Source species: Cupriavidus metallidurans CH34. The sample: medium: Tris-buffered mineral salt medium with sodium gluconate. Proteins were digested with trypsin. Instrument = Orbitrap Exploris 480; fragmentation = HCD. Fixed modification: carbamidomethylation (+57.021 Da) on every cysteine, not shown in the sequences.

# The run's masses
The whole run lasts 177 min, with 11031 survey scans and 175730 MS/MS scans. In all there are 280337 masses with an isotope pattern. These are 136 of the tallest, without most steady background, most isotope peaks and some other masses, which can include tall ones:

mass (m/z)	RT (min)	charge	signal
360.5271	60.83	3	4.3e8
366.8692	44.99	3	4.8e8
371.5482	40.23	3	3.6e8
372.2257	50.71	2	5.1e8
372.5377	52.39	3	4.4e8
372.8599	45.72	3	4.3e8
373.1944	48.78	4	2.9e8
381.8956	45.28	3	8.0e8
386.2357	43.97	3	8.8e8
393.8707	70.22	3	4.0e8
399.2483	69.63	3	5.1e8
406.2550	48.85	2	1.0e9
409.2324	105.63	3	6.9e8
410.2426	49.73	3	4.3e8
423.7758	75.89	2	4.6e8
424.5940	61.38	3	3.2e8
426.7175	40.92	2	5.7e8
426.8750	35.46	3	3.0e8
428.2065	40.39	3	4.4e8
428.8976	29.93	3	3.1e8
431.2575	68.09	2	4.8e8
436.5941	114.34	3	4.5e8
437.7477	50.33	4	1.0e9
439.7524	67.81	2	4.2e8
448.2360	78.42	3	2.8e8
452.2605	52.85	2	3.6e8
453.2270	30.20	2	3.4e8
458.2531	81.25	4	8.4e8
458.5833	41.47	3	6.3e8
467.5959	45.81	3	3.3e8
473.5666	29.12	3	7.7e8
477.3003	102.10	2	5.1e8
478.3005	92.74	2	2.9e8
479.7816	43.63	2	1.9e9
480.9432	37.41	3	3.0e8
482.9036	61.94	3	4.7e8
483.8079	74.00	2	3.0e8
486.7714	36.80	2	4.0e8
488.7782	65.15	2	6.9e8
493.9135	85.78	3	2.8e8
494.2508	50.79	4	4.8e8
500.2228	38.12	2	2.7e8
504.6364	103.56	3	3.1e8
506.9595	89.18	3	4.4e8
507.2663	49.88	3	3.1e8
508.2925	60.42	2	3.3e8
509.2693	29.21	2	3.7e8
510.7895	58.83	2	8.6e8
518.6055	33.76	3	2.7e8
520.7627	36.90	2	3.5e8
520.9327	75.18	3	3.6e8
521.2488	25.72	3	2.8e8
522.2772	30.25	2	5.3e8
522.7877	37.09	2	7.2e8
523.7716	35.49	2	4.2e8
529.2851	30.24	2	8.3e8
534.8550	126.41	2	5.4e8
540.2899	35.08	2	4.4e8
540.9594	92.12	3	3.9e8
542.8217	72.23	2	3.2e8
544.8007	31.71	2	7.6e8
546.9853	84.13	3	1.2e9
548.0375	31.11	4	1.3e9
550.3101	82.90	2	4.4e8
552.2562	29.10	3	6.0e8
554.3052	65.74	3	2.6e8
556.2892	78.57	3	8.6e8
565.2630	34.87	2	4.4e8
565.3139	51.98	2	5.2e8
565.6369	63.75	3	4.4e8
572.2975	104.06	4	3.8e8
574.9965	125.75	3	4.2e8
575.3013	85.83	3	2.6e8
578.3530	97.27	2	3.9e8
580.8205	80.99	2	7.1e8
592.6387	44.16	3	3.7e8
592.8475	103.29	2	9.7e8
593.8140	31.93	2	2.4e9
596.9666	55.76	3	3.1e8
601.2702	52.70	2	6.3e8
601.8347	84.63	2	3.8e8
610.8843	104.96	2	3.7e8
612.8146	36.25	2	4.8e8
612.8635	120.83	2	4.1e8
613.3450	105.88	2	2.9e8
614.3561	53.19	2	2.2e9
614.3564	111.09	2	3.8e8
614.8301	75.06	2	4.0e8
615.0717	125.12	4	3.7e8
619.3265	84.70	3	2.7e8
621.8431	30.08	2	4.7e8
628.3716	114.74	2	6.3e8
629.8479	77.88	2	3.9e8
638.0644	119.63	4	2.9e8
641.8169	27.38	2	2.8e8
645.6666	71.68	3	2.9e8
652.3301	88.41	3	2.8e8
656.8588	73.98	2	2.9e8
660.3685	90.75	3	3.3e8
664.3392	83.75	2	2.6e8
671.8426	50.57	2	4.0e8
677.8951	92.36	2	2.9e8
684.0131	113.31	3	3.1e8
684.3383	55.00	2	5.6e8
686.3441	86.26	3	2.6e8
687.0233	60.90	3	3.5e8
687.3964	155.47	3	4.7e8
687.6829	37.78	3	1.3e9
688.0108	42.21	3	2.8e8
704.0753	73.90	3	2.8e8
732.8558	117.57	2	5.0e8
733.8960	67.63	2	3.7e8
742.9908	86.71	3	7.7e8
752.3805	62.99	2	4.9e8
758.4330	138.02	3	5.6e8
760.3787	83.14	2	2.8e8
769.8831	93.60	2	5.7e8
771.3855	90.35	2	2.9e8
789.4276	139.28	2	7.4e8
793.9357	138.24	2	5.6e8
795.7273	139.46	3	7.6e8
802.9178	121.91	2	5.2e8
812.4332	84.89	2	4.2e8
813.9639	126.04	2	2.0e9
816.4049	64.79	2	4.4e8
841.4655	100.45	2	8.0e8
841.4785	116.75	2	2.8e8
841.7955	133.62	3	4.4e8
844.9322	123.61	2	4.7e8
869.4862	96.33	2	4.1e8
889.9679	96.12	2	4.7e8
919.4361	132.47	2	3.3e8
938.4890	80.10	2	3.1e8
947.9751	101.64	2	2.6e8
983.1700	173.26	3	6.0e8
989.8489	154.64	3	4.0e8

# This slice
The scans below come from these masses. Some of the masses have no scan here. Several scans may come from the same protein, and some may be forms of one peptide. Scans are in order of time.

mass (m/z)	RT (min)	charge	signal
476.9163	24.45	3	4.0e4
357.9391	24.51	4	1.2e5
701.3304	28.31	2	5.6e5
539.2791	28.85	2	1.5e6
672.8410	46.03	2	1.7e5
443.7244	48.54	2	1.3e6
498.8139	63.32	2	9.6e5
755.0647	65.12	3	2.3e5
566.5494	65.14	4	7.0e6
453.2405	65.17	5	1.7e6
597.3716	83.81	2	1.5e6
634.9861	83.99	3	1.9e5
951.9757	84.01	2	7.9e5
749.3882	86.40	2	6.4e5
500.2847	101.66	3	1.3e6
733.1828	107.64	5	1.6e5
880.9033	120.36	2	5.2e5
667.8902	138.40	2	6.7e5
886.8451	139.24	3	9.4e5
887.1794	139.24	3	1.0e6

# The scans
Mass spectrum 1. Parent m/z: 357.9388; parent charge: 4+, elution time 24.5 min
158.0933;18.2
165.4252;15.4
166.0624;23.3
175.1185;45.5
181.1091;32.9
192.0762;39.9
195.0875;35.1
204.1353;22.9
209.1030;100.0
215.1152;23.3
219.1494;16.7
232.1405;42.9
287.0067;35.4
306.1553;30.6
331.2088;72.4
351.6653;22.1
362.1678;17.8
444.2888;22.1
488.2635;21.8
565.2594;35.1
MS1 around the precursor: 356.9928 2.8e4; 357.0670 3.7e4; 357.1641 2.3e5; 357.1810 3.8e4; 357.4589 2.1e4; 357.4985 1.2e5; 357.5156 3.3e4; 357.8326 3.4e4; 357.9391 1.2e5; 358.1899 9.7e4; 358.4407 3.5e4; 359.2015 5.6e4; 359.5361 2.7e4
Putative peptide: AHPAHPGTSELVGR [0.90]
Fragment annotation: 158.0933 -> y1-NH3; 175.1185 -> y1; 181.1091 -> a2; 209.1030 -> b2; 215.1152 -> y2-NH3; 232.1405 -> y2; 306.1553 -> b3; 331.2088 -> y3; 444.2888 -> y4

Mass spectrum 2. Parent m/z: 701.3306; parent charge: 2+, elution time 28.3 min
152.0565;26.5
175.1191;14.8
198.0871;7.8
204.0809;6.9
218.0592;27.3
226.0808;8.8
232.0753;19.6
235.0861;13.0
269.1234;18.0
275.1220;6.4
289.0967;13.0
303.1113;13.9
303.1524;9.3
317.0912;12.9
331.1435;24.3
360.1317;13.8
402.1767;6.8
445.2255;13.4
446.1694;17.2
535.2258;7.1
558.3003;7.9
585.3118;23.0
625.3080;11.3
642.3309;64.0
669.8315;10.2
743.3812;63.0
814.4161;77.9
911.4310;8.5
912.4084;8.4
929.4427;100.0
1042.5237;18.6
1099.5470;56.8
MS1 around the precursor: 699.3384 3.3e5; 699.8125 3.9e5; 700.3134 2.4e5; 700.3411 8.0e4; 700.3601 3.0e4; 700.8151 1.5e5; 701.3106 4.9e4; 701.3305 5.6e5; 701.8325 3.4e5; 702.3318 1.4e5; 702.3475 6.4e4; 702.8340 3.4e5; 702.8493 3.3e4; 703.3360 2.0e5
Putative peptide: AACGLDATGPNQAR [0.99]
Fragment annotation: 175.1191 -> y1; 204.0809 -> int AC-CO; 218.0592 -> int CG; 232.0753 -> int AC; 269.1234 -> int GPN; 289.0967 -> int ACG; 303.1113 -> b3; 331.1435 -> int CGL; 360.1317 -> b4; 446.1694 -> int CGLD; 585.3118 -> y5; 625.3080 -> y6-NH3; 642.3309 -> y6; 743.3812 -> y7; 814.4161 -> y8; 911.4310 -> y9-H2O; 912.4084 -> y9-NH3; 929.4427 -> y9; 1042.5237 -> y10; 1099.5470 -> y11

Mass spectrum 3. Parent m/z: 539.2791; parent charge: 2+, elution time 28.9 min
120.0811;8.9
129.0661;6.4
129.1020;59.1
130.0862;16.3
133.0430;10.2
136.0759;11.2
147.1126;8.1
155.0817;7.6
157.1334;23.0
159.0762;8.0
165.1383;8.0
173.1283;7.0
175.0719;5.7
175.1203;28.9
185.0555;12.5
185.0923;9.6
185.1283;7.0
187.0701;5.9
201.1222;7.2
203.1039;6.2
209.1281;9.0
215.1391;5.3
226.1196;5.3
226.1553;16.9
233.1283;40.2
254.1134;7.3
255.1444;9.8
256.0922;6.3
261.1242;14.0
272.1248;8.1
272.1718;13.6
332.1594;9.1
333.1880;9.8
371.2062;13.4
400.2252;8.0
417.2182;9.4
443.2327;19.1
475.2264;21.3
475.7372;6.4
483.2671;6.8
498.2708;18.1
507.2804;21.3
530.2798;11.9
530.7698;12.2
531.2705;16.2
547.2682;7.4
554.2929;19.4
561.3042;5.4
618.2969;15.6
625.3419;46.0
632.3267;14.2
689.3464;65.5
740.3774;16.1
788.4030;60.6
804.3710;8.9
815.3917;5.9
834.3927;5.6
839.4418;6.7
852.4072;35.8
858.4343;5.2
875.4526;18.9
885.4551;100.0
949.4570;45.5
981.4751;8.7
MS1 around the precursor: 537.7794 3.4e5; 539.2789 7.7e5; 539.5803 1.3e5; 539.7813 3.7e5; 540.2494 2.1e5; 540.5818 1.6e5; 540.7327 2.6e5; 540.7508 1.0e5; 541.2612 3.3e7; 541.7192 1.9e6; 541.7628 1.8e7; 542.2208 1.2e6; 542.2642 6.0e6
Putative peptide: TTSVGASAIDR [0.80]
Fragment annotation: 175.1203 -> y1; 185.0923 -> b2-H2O; 203.1039 -> b2; 272.1248 -> b3-H2O; 530.2798 -> precursor-H2O(2+); 530.7698 -> precursor-NH3(2+); 531.2705 -> precursor-NH3(2+) isotope; 561.3042 -> y5; 632.3267 -> y6; 689.3464 -> y7; 788.4030 -> b9; 858.4343 -> y9-NH3; 875.4526 -> y9

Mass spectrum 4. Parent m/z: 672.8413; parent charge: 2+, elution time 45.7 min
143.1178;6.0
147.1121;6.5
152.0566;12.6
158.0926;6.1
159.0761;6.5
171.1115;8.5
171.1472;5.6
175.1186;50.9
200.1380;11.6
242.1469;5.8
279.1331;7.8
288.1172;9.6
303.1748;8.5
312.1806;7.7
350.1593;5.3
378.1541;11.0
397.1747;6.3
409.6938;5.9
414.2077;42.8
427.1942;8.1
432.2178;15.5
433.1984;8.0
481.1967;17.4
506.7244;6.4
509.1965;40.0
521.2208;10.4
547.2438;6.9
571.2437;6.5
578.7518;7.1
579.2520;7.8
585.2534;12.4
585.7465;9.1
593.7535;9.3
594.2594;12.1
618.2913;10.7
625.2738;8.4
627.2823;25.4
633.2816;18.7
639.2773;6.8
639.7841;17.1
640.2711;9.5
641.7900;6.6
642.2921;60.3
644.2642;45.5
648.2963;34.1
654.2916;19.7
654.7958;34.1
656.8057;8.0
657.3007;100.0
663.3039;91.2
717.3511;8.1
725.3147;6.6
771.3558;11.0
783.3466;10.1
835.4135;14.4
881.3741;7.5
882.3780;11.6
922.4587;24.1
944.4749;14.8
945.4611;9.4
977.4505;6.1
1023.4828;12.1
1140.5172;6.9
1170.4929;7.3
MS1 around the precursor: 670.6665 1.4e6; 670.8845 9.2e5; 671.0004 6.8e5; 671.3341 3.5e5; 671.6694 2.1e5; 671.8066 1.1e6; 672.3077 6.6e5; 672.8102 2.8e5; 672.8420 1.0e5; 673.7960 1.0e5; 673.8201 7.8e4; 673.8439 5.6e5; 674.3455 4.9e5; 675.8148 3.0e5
Putative peptide: TGEIGAVVAN[Deamidated]AGER [0.98]
Fragment annotation: 158.0926 -> y1-NH3; 159.0761 -> b2; 175.1186 -> y1; 288.1172 -> b3; 414.2077 -> y4-H2O; 432.2178 -> y4; 547.2438 -> y5; 717.3511 -> y7; 944.4749 -> y10

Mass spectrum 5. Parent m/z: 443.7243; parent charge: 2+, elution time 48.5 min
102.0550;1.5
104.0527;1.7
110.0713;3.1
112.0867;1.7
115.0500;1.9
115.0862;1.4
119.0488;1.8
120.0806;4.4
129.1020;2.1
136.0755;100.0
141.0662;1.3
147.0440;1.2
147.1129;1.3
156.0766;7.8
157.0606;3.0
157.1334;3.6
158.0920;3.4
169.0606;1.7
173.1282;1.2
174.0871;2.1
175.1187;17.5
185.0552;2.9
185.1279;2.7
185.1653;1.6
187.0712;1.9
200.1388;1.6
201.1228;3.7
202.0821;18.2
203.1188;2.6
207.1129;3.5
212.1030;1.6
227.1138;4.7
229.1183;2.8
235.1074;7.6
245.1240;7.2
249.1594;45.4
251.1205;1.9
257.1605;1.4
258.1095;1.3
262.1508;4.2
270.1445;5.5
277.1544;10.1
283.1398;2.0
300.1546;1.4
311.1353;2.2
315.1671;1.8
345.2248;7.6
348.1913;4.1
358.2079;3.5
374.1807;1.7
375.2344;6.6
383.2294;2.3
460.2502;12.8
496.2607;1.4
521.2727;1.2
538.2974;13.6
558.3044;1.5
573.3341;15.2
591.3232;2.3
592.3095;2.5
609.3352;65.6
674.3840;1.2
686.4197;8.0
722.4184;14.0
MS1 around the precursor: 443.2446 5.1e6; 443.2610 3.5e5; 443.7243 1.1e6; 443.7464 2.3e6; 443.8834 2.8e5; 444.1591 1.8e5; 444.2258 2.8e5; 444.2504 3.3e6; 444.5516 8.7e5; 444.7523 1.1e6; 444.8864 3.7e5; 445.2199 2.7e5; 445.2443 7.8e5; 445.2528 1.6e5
Putative peptide: none found

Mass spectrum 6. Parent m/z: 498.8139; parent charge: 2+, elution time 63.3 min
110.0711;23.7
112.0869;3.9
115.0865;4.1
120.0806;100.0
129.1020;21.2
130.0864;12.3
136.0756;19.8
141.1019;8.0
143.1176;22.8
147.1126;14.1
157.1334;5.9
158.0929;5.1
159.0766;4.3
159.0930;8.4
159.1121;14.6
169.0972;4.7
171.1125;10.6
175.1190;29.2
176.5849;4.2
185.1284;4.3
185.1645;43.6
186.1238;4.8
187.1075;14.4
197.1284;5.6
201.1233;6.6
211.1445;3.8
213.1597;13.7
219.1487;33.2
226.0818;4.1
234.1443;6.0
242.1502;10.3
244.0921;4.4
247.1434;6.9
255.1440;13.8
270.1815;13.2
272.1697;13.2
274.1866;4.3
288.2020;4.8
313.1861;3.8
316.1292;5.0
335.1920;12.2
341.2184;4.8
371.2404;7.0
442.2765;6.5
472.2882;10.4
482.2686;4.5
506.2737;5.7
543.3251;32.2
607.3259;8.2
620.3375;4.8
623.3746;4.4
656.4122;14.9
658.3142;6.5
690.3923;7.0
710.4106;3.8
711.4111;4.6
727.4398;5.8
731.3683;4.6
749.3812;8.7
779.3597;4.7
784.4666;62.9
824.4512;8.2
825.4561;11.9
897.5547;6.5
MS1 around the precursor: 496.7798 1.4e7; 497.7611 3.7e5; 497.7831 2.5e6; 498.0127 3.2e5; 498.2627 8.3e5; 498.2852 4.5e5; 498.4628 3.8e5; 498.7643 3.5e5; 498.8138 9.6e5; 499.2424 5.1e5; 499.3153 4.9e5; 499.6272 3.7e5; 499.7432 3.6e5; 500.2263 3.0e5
Putative peptide: VLGAIATVPR [0.99]
Fragment annotation: 112.0869 -> imm. R-NH3; 158.0929 -> y1-NH3; 175.1190 -> y1; 185.1645 -> a2; 213.1597 -> b2; 242.1502 -> int LGA; 255.1440 -> y2-NH3; 270.1815 -> b3; 272.1697 -> y2; 313.1861 -> int GAIA; 341.2184 -> b4; 371.2404 -> y3; 472.2882 -> y4; 543.3251 -> y5; 656.4122 -> y6; 727.4398 -> y7; 784.4666 -> y8; 897.5547 -> y9

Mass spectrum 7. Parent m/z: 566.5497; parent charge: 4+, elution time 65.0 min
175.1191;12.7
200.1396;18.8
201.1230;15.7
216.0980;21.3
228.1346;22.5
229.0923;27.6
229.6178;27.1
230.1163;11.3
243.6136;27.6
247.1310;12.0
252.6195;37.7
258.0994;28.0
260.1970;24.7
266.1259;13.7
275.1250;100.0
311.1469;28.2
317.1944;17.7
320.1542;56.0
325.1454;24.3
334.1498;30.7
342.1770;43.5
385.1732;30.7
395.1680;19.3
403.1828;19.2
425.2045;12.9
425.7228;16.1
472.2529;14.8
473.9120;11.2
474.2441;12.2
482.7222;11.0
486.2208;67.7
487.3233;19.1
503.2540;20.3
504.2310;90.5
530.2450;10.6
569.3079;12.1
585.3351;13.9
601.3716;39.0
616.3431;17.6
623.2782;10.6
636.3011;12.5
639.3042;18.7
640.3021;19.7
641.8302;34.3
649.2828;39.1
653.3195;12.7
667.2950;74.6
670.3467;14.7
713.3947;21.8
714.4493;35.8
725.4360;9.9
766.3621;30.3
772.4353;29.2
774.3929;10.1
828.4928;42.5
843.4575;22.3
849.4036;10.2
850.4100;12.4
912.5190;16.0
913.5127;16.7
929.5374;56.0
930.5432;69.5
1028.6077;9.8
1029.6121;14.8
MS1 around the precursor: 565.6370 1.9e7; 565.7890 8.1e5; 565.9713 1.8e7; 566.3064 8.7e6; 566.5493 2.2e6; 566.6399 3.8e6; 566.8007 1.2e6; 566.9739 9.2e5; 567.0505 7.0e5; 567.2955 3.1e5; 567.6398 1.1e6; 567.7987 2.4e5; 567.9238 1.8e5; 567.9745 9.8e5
Putative peptide: RTDVIQHVGFEHAGVIADAAR at M+1 [0.90]
Fragment annotation: 175.1191 -> y1; 317.1944 -> y3; 425.7228 -> b7(2+); 472.2529 -> b4; 473.9120 -> b12(3+); 474.2441 -> b12(3+) isotope; 503.2540 -> y5; 585.3351 -> b5; 616.3431 -> y6; 641.8302 -> b11(2+); 713.3947 -> b6; 772.4353 -> y8; 774.3929 -> b14(2+); 843.4575 -> y9

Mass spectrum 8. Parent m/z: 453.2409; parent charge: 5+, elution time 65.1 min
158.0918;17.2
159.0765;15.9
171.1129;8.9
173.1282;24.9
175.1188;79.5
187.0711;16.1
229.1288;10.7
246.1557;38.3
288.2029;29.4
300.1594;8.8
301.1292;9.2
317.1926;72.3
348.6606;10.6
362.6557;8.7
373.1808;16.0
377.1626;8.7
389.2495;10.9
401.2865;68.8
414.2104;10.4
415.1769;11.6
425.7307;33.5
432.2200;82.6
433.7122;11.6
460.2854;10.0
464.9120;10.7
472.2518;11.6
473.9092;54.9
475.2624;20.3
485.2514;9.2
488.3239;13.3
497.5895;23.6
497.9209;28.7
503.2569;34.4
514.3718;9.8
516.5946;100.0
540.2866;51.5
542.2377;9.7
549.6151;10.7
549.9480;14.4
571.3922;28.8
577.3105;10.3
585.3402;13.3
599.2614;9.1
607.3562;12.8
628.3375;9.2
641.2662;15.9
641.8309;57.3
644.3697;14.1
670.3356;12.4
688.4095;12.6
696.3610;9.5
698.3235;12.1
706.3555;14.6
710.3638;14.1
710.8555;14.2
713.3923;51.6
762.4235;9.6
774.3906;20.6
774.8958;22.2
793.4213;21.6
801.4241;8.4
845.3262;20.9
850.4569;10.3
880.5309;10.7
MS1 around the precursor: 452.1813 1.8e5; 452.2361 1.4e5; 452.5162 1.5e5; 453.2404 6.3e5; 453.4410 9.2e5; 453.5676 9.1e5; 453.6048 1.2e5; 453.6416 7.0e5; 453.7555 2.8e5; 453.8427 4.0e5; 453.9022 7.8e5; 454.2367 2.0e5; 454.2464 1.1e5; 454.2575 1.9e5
Putative peptide: RTDVIQHVGFEHAGVIADAAR [0.99]
Fragment annotation: 158.0918 -> y1-NH3; 159.0765 -> int AD-CO; 175.1188 -> y1; 187.0711 -> int AD; 229.1288 -> y2-NH3; 246.1557 -> y2; 300.1594 -> y6-NH3(2+); 317.1926 -> y3; 373.1808 -> b3; 414.2104 -> y4-H2O; 425.7307 -> b7(2+); 432.2200 -> y4; 472.2518 -> b4; 473.9092 -> b12(3+); 475.2624 -> b8(2+); 485.2514 -> y5-H2O; 497.5895 -> b13(3+); 497.9209 -> b13(3+) isotope; 503.2569 -> y5; 516.5946 -> b14(3+); 549.6151 -> b15(3+); 549.9480 -> b15(3+) isotope; 577.3105 -> b10(2+); 585.3402 -> b5; 641.8309 -> b11(2+); 696.3610 -> b6-NH3; 710.3638 -> b12(2+); 713.3923 -> b6; 774.3906 -> b14(2+); 774.8958 -> b14(2+) isotope; 850.4569 -> b7

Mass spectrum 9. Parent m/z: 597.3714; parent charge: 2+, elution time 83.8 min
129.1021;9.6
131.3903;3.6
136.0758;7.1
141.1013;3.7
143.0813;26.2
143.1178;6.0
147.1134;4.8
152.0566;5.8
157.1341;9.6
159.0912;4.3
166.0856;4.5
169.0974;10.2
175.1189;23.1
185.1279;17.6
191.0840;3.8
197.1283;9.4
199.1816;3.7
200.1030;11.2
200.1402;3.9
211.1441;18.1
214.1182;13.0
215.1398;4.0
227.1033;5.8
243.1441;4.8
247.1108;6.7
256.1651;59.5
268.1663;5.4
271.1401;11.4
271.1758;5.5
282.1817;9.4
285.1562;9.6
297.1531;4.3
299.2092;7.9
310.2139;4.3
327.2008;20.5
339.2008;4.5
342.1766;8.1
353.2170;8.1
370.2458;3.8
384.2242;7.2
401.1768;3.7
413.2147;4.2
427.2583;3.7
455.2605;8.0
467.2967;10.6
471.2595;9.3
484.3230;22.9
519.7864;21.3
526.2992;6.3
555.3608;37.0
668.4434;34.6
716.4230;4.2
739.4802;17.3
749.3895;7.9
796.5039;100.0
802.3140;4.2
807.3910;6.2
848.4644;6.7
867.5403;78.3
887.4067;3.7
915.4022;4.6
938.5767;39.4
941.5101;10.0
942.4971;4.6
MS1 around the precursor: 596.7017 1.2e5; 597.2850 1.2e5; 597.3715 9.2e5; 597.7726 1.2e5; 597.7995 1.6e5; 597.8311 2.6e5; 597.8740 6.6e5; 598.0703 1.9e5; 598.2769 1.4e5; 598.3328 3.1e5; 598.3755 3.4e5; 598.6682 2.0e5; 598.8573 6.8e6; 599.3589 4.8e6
Putative peptide: AALAAGAIAPVIR [0.99]
Fragment annotation: 141.1013 -> int AP-CO; 143.0813 -> b2; 157.1341 -> int AL-CO; 169.0974 -> int AP; 175.1189 -> y1; 185.1279 -> int AL; 197.1283 -> int PV; 200.1030 -> int AAG; 256.1651 -> b3; 268.1663 -> int APV; 271.1401 -> int AAGA; 271.1758 -> y2-NH3; 282.1817 -> int IAP; 299.2092 -> a4; 310.2139 -> int PVI; 327.2008 -> b4; 353.2170 -> int AIAP; 370.2458 -> y7(2+); 455.2605 -> b6; 467.2967 -> y4-NH3; 484.3230 -> y4; 526.2992 -> b7; 555.3608 -> y5; 668.4434 -> y6; 739.4802 -> y7; 796.5039 -> y8; 867.5403 -> y9; 938.5767 -> y10

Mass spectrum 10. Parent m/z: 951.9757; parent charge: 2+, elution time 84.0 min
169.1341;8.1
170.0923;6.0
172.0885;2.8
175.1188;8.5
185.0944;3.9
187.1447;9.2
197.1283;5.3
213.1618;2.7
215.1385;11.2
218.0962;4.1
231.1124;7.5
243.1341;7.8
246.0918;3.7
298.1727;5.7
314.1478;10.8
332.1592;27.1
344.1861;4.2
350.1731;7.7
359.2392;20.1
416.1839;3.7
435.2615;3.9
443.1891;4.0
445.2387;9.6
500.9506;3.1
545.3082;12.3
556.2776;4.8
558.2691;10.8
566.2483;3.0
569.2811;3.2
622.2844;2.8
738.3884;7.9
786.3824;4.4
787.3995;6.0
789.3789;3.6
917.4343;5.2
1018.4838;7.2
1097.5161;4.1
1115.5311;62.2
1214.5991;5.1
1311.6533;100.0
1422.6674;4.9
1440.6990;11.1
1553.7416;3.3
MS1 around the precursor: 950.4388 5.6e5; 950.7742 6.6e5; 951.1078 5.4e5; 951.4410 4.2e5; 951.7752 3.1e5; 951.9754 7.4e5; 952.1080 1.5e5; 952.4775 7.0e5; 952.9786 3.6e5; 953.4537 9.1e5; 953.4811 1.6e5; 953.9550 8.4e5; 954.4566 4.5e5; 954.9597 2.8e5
Putative peptide: FTTLEPVPTQEDADAIR [0.99]
Fragment annotation: 169.1341 -> int PV-CO; 175.1188 -> y1; 187.1447 -> int TL-CO; 197.1283 -> int PV; 215.1385 -> int TL; 231.1124 -> b2-H2O; 243.1341 -> int LE; 332.1592 -> b3-H2O; 350.1731 -> b3; 359.2392 -> y3; 445.2387 -> b4-H2O; 545.3082 -> y5; 558.2691 -> y10(2+); 789.3789 -> y7; 917.4343 -> y8; 1018.4838 -> y9; 1097.5161 -> y10-H2O; 1115.5311 -> y10; 1214.5991 -> y11; 1311.6533 -> y12; 1422.6674 -> y13-H2O; 1440.6990 -> y13

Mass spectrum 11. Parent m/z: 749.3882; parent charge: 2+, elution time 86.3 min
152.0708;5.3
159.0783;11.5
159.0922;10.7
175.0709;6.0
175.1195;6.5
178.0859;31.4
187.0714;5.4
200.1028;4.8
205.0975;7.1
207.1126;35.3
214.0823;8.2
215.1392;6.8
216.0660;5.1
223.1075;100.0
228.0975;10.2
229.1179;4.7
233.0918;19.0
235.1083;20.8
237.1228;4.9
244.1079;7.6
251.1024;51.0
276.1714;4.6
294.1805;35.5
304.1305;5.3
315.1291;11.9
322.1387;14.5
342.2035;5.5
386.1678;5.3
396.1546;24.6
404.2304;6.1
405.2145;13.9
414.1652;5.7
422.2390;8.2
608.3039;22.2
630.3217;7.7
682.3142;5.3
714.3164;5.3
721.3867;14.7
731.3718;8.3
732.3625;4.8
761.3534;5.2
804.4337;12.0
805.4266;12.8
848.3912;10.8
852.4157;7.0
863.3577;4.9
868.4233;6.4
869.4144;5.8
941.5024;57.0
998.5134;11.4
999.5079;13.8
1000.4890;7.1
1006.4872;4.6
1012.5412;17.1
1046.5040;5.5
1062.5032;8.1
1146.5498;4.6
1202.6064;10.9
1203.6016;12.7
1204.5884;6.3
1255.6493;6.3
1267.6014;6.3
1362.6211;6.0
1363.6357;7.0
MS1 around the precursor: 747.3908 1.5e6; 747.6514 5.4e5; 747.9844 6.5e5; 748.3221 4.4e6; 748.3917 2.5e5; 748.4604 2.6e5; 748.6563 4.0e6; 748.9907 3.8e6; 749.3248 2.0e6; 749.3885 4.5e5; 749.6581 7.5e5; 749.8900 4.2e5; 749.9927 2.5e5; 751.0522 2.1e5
Putative peptide: EIGWAPITPTEAGR [0.90]
Fragment annotation: 159.0922 -> imm. W; 175.1195 -> y1; 215.1392 -> a2; 630.3217 -> y6; 731.3718 -> y7; 941.5024 -> y9; 1012.5412 -> y10; 1255.6493 -> y12
Probable second peptide in the scan: YSYASSGTCGFGHM[Oxidation]LGEQFK, 3+, precursor 748.32. Ions: 251.1024 -> b2; 294.1805 -> y2; 414.1652 -> b3; 422.2390 -> y3; 608.3039 -> y5; 721.3867 -> y6; 868.4233 -> y7; 1062.5032 -> y9

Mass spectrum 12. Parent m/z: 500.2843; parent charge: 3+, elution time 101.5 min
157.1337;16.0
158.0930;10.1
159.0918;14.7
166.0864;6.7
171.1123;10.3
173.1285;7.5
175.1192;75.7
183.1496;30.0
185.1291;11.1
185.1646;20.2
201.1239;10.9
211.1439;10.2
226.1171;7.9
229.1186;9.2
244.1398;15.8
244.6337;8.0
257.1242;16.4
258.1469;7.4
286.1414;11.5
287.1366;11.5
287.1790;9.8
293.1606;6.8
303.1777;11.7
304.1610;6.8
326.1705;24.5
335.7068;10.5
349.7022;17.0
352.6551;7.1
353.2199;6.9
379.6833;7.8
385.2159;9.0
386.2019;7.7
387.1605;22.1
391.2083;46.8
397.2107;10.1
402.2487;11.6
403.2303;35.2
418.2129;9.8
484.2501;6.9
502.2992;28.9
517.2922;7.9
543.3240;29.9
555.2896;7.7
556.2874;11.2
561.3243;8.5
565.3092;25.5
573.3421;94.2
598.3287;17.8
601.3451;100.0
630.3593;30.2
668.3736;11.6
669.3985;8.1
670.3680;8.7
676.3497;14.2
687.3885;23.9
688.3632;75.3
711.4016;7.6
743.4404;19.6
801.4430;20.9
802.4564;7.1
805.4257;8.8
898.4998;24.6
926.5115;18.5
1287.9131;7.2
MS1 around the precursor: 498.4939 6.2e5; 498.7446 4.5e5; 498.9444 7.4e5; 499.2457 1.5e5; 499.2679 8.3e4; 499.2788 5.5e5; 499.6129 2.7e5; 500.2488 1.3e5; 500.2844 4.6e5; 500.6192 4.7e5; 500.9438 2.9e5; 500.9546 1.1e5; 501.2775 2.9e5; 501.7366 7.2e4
Putative peptide: SRFPLPLDAVVER [0.99]
Fragment annotation: 158.0930 -> y1-NH3; 171.1123 -> int AV; 175.1192 -> y1; 183.1496 -> int PL-CO; 201.1239 -> int LD-CO; 211.1439 -> int PL; 229.1186 -> int LD; 244.1398 -> b2; 244.6337 -> b4(2+); 286.1414 -> int DAV; 287.1366 -> y2-NH3; 304.1610 -> y2; 326.1705 -> int PLD; 349.7022 -> b6(2+); 385.2159 -> y3-H2O; 386.2019 -> y3-NH3; 391.2083 -> b3; 397.2107 -> int PLDA; 403.2303 -> y3; 502.2992 -> y4; 573.3421 -> y5; 601.3451 -> b5; 688.3632 -> y6; 801.4430 -> y7; 898.4998 -> y8; 926.5115 -> b8

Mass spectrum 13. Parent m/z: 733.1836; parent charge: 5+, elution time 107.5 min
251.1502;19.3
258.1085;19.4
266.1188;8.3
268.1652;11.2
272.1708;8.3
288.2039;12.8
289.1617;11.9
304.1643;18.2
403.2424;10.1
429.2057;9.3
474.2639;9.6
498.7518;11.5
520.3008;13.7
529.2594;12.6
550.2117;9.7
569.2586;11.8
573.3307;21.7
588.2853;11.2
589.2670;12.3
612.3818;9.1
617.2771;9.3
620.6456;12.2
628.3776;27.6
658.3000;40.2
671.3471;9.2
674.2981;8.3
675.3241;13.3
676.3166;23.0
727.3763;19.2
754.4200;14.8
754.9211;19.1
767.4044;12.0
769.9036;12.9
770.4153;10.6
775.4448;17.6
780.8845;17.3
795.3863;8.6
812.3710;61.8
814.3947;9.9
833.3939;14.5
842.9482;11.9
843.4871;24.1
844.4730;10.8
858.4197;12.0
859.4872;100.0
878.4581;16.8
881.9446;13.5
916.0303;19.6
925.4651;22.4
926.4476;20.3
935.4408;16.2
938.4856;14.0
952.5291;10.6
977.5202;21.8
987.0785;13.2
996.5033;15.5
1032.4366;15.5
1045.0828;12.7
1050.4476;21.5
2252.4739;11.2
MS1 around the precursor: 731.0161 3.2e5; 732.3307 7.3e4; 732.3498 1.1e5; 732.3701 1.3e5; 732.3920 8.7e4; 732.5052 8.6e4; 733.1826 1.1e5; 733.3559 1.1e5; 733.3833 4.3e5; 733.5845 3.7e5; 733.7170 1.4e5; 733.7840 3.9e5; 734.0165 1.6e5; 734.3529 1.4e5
Putative peptide: HLFMEPGLASQAYEDAALPIGHQQTISKPSVVAR [0.90]
Fragment annotation: 251.1502 -> b2; 258.1085 -> int DAA; 268.1652 -> int PGL; 498.7518 -> b9(2+); 529.2594 -> b4; 573.3307 -> y16(3+); 628.3776 -> y6; 658.3000 -> b5; 754.4200 -> y14(2+); 754.9211 -> y14(2+) isotope; 812.3710 -> b7; 859.4872 -> y16(2+); 916.0303 -> y17(2+); 925.4651 -> b8; 987.0785 -> y19(2+); 996.5033 -> b9

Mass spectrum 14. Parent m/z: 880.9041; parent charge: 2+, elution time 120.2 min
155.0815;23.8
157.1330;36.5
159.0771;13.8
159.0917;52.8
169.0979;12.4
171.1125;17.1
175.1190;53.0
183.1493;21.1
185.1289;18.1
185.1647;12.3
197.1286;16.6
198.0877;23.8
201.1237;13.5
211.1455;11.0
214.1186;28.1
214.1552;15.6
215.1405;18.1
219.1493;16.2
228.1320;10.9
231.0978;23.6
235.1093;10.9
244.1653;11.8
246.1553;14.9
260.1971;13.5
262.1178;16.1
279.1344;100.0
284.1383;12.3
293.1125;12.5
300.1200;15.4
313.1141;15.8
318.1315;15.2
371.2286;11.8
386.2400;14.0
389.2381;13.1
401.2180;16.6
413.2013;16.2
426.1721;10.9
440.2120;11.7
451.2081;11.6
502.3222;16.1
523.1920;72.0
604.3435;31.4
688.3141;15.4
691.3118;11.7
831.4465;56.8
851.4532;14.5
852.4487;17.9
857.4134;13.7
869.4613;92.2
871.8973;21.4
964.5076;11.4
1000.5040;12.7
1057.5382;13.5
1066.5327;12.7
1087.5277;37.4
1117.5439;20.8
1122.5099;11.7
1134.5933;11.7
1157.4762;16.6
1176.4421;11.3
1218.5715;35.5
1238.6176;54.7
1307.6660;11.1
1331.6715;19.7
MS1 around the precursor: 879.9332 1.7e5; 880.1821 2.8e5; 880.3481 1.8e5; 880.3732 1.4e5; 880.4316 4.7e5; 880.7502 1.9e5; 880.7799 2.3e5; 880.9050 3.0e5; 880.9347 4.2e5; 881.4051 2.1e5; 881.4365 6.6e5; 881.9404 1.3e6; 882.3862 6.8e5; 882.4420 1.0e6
Putative peptide: unknown

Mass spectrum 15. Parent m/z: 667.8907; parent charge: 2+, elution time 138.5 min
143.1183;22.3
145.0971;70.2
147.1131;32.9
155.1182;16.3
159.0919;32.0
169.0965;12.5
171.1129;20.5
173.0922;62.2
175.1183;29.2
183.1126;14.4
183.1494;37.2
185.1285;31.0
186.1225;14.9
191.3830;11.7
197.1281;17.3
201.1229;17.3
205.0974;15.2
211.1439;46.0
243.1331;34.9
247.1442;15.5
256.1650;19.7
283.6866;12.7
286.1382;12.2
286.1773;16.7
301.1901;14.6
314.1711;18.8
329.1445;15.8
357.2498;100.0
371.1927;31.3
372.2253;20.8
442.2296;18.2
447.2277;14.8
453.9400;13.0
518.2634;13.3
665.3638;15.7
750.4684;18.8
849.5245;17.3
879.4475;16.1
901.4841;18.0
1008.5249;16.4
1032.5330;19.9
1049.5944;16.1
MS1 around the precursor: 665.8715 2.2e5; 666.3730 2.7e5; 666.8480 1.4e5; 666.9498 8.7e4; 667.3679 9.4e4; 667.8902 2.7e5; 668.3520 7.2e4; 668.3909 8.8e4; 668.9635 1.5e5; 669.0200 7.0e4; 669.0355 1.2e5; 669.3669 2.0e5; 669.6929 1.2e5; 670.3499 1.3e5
Putative peptide: TALEAVFFVPLK [0.99]
Fragment annotation: 145.0971 -> a2; 147.1131 -> y1; 173.0922 -> b2; 286.1773 -> b3; 314.1711 -> int ALE; 357.2498 -> y3; 447.2277 -> int EAVF; 849.5245 -> y7; 1049.5944 -> y9

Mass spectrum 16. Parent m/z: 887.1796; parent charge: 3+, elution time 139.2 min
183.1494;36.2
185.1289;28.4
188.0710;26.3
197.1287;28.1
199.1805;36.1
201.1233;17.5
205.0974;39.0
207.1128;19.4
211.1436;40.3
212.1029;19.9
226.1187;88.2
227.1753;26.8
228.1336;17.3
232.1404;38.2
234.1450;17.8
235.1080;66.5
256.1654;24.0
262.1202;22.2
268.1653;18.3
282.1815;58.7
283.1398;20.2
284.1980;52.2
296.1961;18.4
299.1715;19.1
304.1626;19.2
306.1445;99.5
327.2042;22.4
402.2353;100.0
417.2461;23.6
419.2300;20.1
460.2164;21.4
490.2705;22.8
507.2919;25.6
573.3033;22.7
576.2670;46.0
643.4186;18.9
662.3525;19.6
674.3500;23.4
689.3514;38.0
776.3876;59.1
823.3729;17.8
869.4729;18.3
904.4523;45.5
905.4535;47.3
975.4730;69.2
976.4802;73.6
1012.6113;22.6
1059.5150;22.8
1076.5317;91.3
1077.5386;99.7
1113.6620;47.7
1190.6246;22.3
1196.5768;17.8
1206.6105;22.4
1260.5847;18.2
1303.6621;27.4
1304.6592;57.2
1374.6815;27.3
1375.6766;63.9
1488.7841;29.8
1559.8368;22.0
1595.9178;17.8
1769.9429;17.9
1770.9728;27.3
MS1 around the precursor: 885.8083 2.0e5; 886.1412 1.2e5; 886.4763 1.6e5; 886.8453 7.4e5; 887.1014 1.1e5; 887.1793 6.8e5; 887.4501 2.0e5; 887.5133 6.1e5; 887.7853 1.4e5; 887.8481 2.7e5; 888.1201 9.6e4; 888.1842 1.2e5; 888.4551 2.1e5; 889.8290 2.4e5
Putative peptide: LIAPVVAPSSGAPGQTVTQQLLLIER at M+1 [0.90]
Fragment annotation: 199.1805 -> a2; 227.1753 -> b2; 304.1626 -> y2; 417.2461 -> y3; 643.4186 -> y5; 1012.6113 -> y8; 1113.6620 -> y9; 1595.9178 -> y14

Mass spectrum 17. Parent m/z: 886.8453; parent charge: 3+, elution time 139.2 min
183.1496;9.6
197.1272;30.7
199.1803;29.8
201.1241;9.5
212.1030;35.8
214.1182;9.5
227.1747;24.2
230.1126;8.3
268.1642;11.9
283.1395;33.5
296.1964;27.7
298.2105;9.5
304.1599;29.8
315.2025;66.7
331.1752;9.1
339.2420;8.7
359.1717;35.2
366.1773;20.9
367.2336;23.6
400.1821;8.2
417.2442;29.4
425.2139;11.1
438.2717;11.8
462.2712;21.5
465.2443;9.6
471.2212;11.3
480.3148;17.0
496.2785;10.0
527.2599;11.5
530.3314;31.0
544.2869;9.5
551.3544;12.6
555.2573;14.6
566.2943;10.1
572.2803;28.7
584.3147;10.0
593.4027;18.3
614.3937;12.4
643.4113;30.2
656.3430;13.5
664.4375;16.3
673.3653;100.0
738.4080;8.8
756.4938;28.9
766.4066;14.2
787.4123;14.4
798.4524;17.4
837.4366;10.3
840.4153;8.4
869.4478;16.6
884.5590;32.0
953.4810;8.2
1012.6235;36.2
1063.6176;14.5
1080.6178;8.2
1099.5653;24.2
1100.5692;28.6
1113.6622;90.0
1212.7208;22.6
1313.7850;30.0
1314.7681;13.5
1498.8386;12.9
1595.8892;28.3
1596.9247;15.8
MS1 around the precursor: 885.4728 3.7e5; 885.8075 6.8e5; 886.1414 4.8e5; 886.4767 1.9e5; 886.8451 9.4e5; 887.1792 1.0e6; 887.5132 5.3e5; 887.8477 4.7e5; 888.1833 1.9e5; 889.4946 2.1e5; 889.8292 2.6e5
Putative peptide: LIAPVVAPSSGAPGQTVTQQLLLIER [0.99]
Fragment annotation: 199.1803 -> a2; 227.1747 -> b2; 268.1642 -> int APV; 283.1395 -> int PGQ; 296.1964 -> int PVV; 298.2105 -> b3; 304.1599 -> y2; 367.2336 -> int APVV; 400.1821 -> int PSSGA; 417.2442 -> y3; 530.3314 -> y4; 593.4027 -> b6; 643.4113 -> y5; 664.4375 -> b7; 756.4938 -> y6; 798.4524 -> y14(2+); 884.5590 -> y7; 1012.6235 -> y8; 1063.6176 -> b12; 1113.6622 -> y9; 1212.7208 -> y10; 1313.7850 -> y11; 1498.8386 -> y13; 1595.8892 -> y14

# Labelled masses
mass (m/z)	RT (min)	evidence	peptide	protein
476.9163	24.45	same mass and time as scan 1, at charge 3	AHPAHPGTSELVGR	aldH
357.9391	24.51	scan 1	AHPAHPGTSELVGR	aldH
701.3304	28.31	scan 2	AACGLDATGPNQAR	aldH
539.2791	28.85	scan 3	TTSVGASAIDR (uncertain)	aldH, if the peptide is right
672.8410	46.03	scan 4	TGEIGAVVAN[Deamidated]AGER	Glutamine amidotransferase (Q1LN14)
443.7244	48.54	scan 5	unassigned	-
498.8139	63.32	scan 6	VLGAIATVPR	Protein-L-isoaspartate O-methyltransferase (Q1LLI0)
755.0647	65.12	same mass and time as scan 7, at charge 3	RTDVIQHVGFEHAGVIADAAR at M+1	Glutamine amidotransferase (Q1LN14)
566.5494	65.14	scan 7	RTDVIQHVGFEHAGVIADAAR at M+1	Glutamine amidotransferase (Q1LN14)
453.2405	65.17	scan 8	RTDVIQHVGFEHAGVIADAAR	Glutamine amidotransferase (Q1LN14)
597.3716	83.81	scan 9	AALAAGAIAPVIR	Nucleic acid-binding protein containing PIN domain (Modular protein) (Q1LPR3)
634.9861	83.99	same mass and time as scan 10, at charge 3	FTTLEPVPTQEDADAIR	Nucleic acid-binding protein containing PIN domain (Modular protein) (Q1LPR3)
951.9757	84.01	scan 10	FTTLEPVPTQEDADAIR	Nucleic acid-binding protein containing PIN domain (Modular protein) (Q1LPR3)
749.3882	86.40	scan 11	EIGWAPITPTEAGR	Glutamine amidotransferase (Q1LN14)
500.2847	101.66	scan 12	SRFPLPLDAVVER	Protein-L-isoaspartate O-methyltransferase (Q1LLI0)
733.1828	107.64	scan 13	HLFMEPGLASQAYEDAALPIGHQQTISKPSVVAR	Protein-L-isoaspartate O-methyltransferase (Q1LLI0)
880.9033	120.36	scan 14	unassigned	-
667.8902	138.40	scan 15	TALEAVFFVPLK	Protein-L-isoaspartate O-methyltransferase (Q1LLI0)
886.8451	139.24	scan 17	LIAPVVAPSSGAPGQTVTQQLLLIER	Protein-L-isoaspartate O-methyltransferase (Q1LLI0)
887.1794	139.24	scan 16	LIAPVVAPSSGAPGQTVTQQLLLIER at M+1	Protein-L-isoaspartate O-methyltransferase (Q1LLI0)

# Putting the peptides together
- Scans 1 and 2: 2 peptides of 2,5-dioxovalerate dehydrogenase (aldH, Q1LQ58). These scans cover residues 184-197 and 359-372 of its 525 residues. Scan 3 may belong here too.
- Scans 4, 7, 8 and 11: 3 peptides of Glutamine amidotransferase (Rmet_1579, Q1LN14). These scans cover residues 12-32, 118-131 and 218-231 of its 242 residues.
- Scans 6, 12, 13, 15, 16 and 17: 5 peptides of Protein-L-isoaspartate O-methyltransferase (Rmet_2117, Q1LLI0). These scans cover residues 8-20, 103-146, 253-278 and 287-298 of its 302 residues.
- Scans 9 and 10: 2 peptides of Nucleic acid-binding protein containing PIN domain (Modular protein) (Rmet_0977, Q1LPR3). These scans cover residues 52-64 and 97-113 of its 179 residues.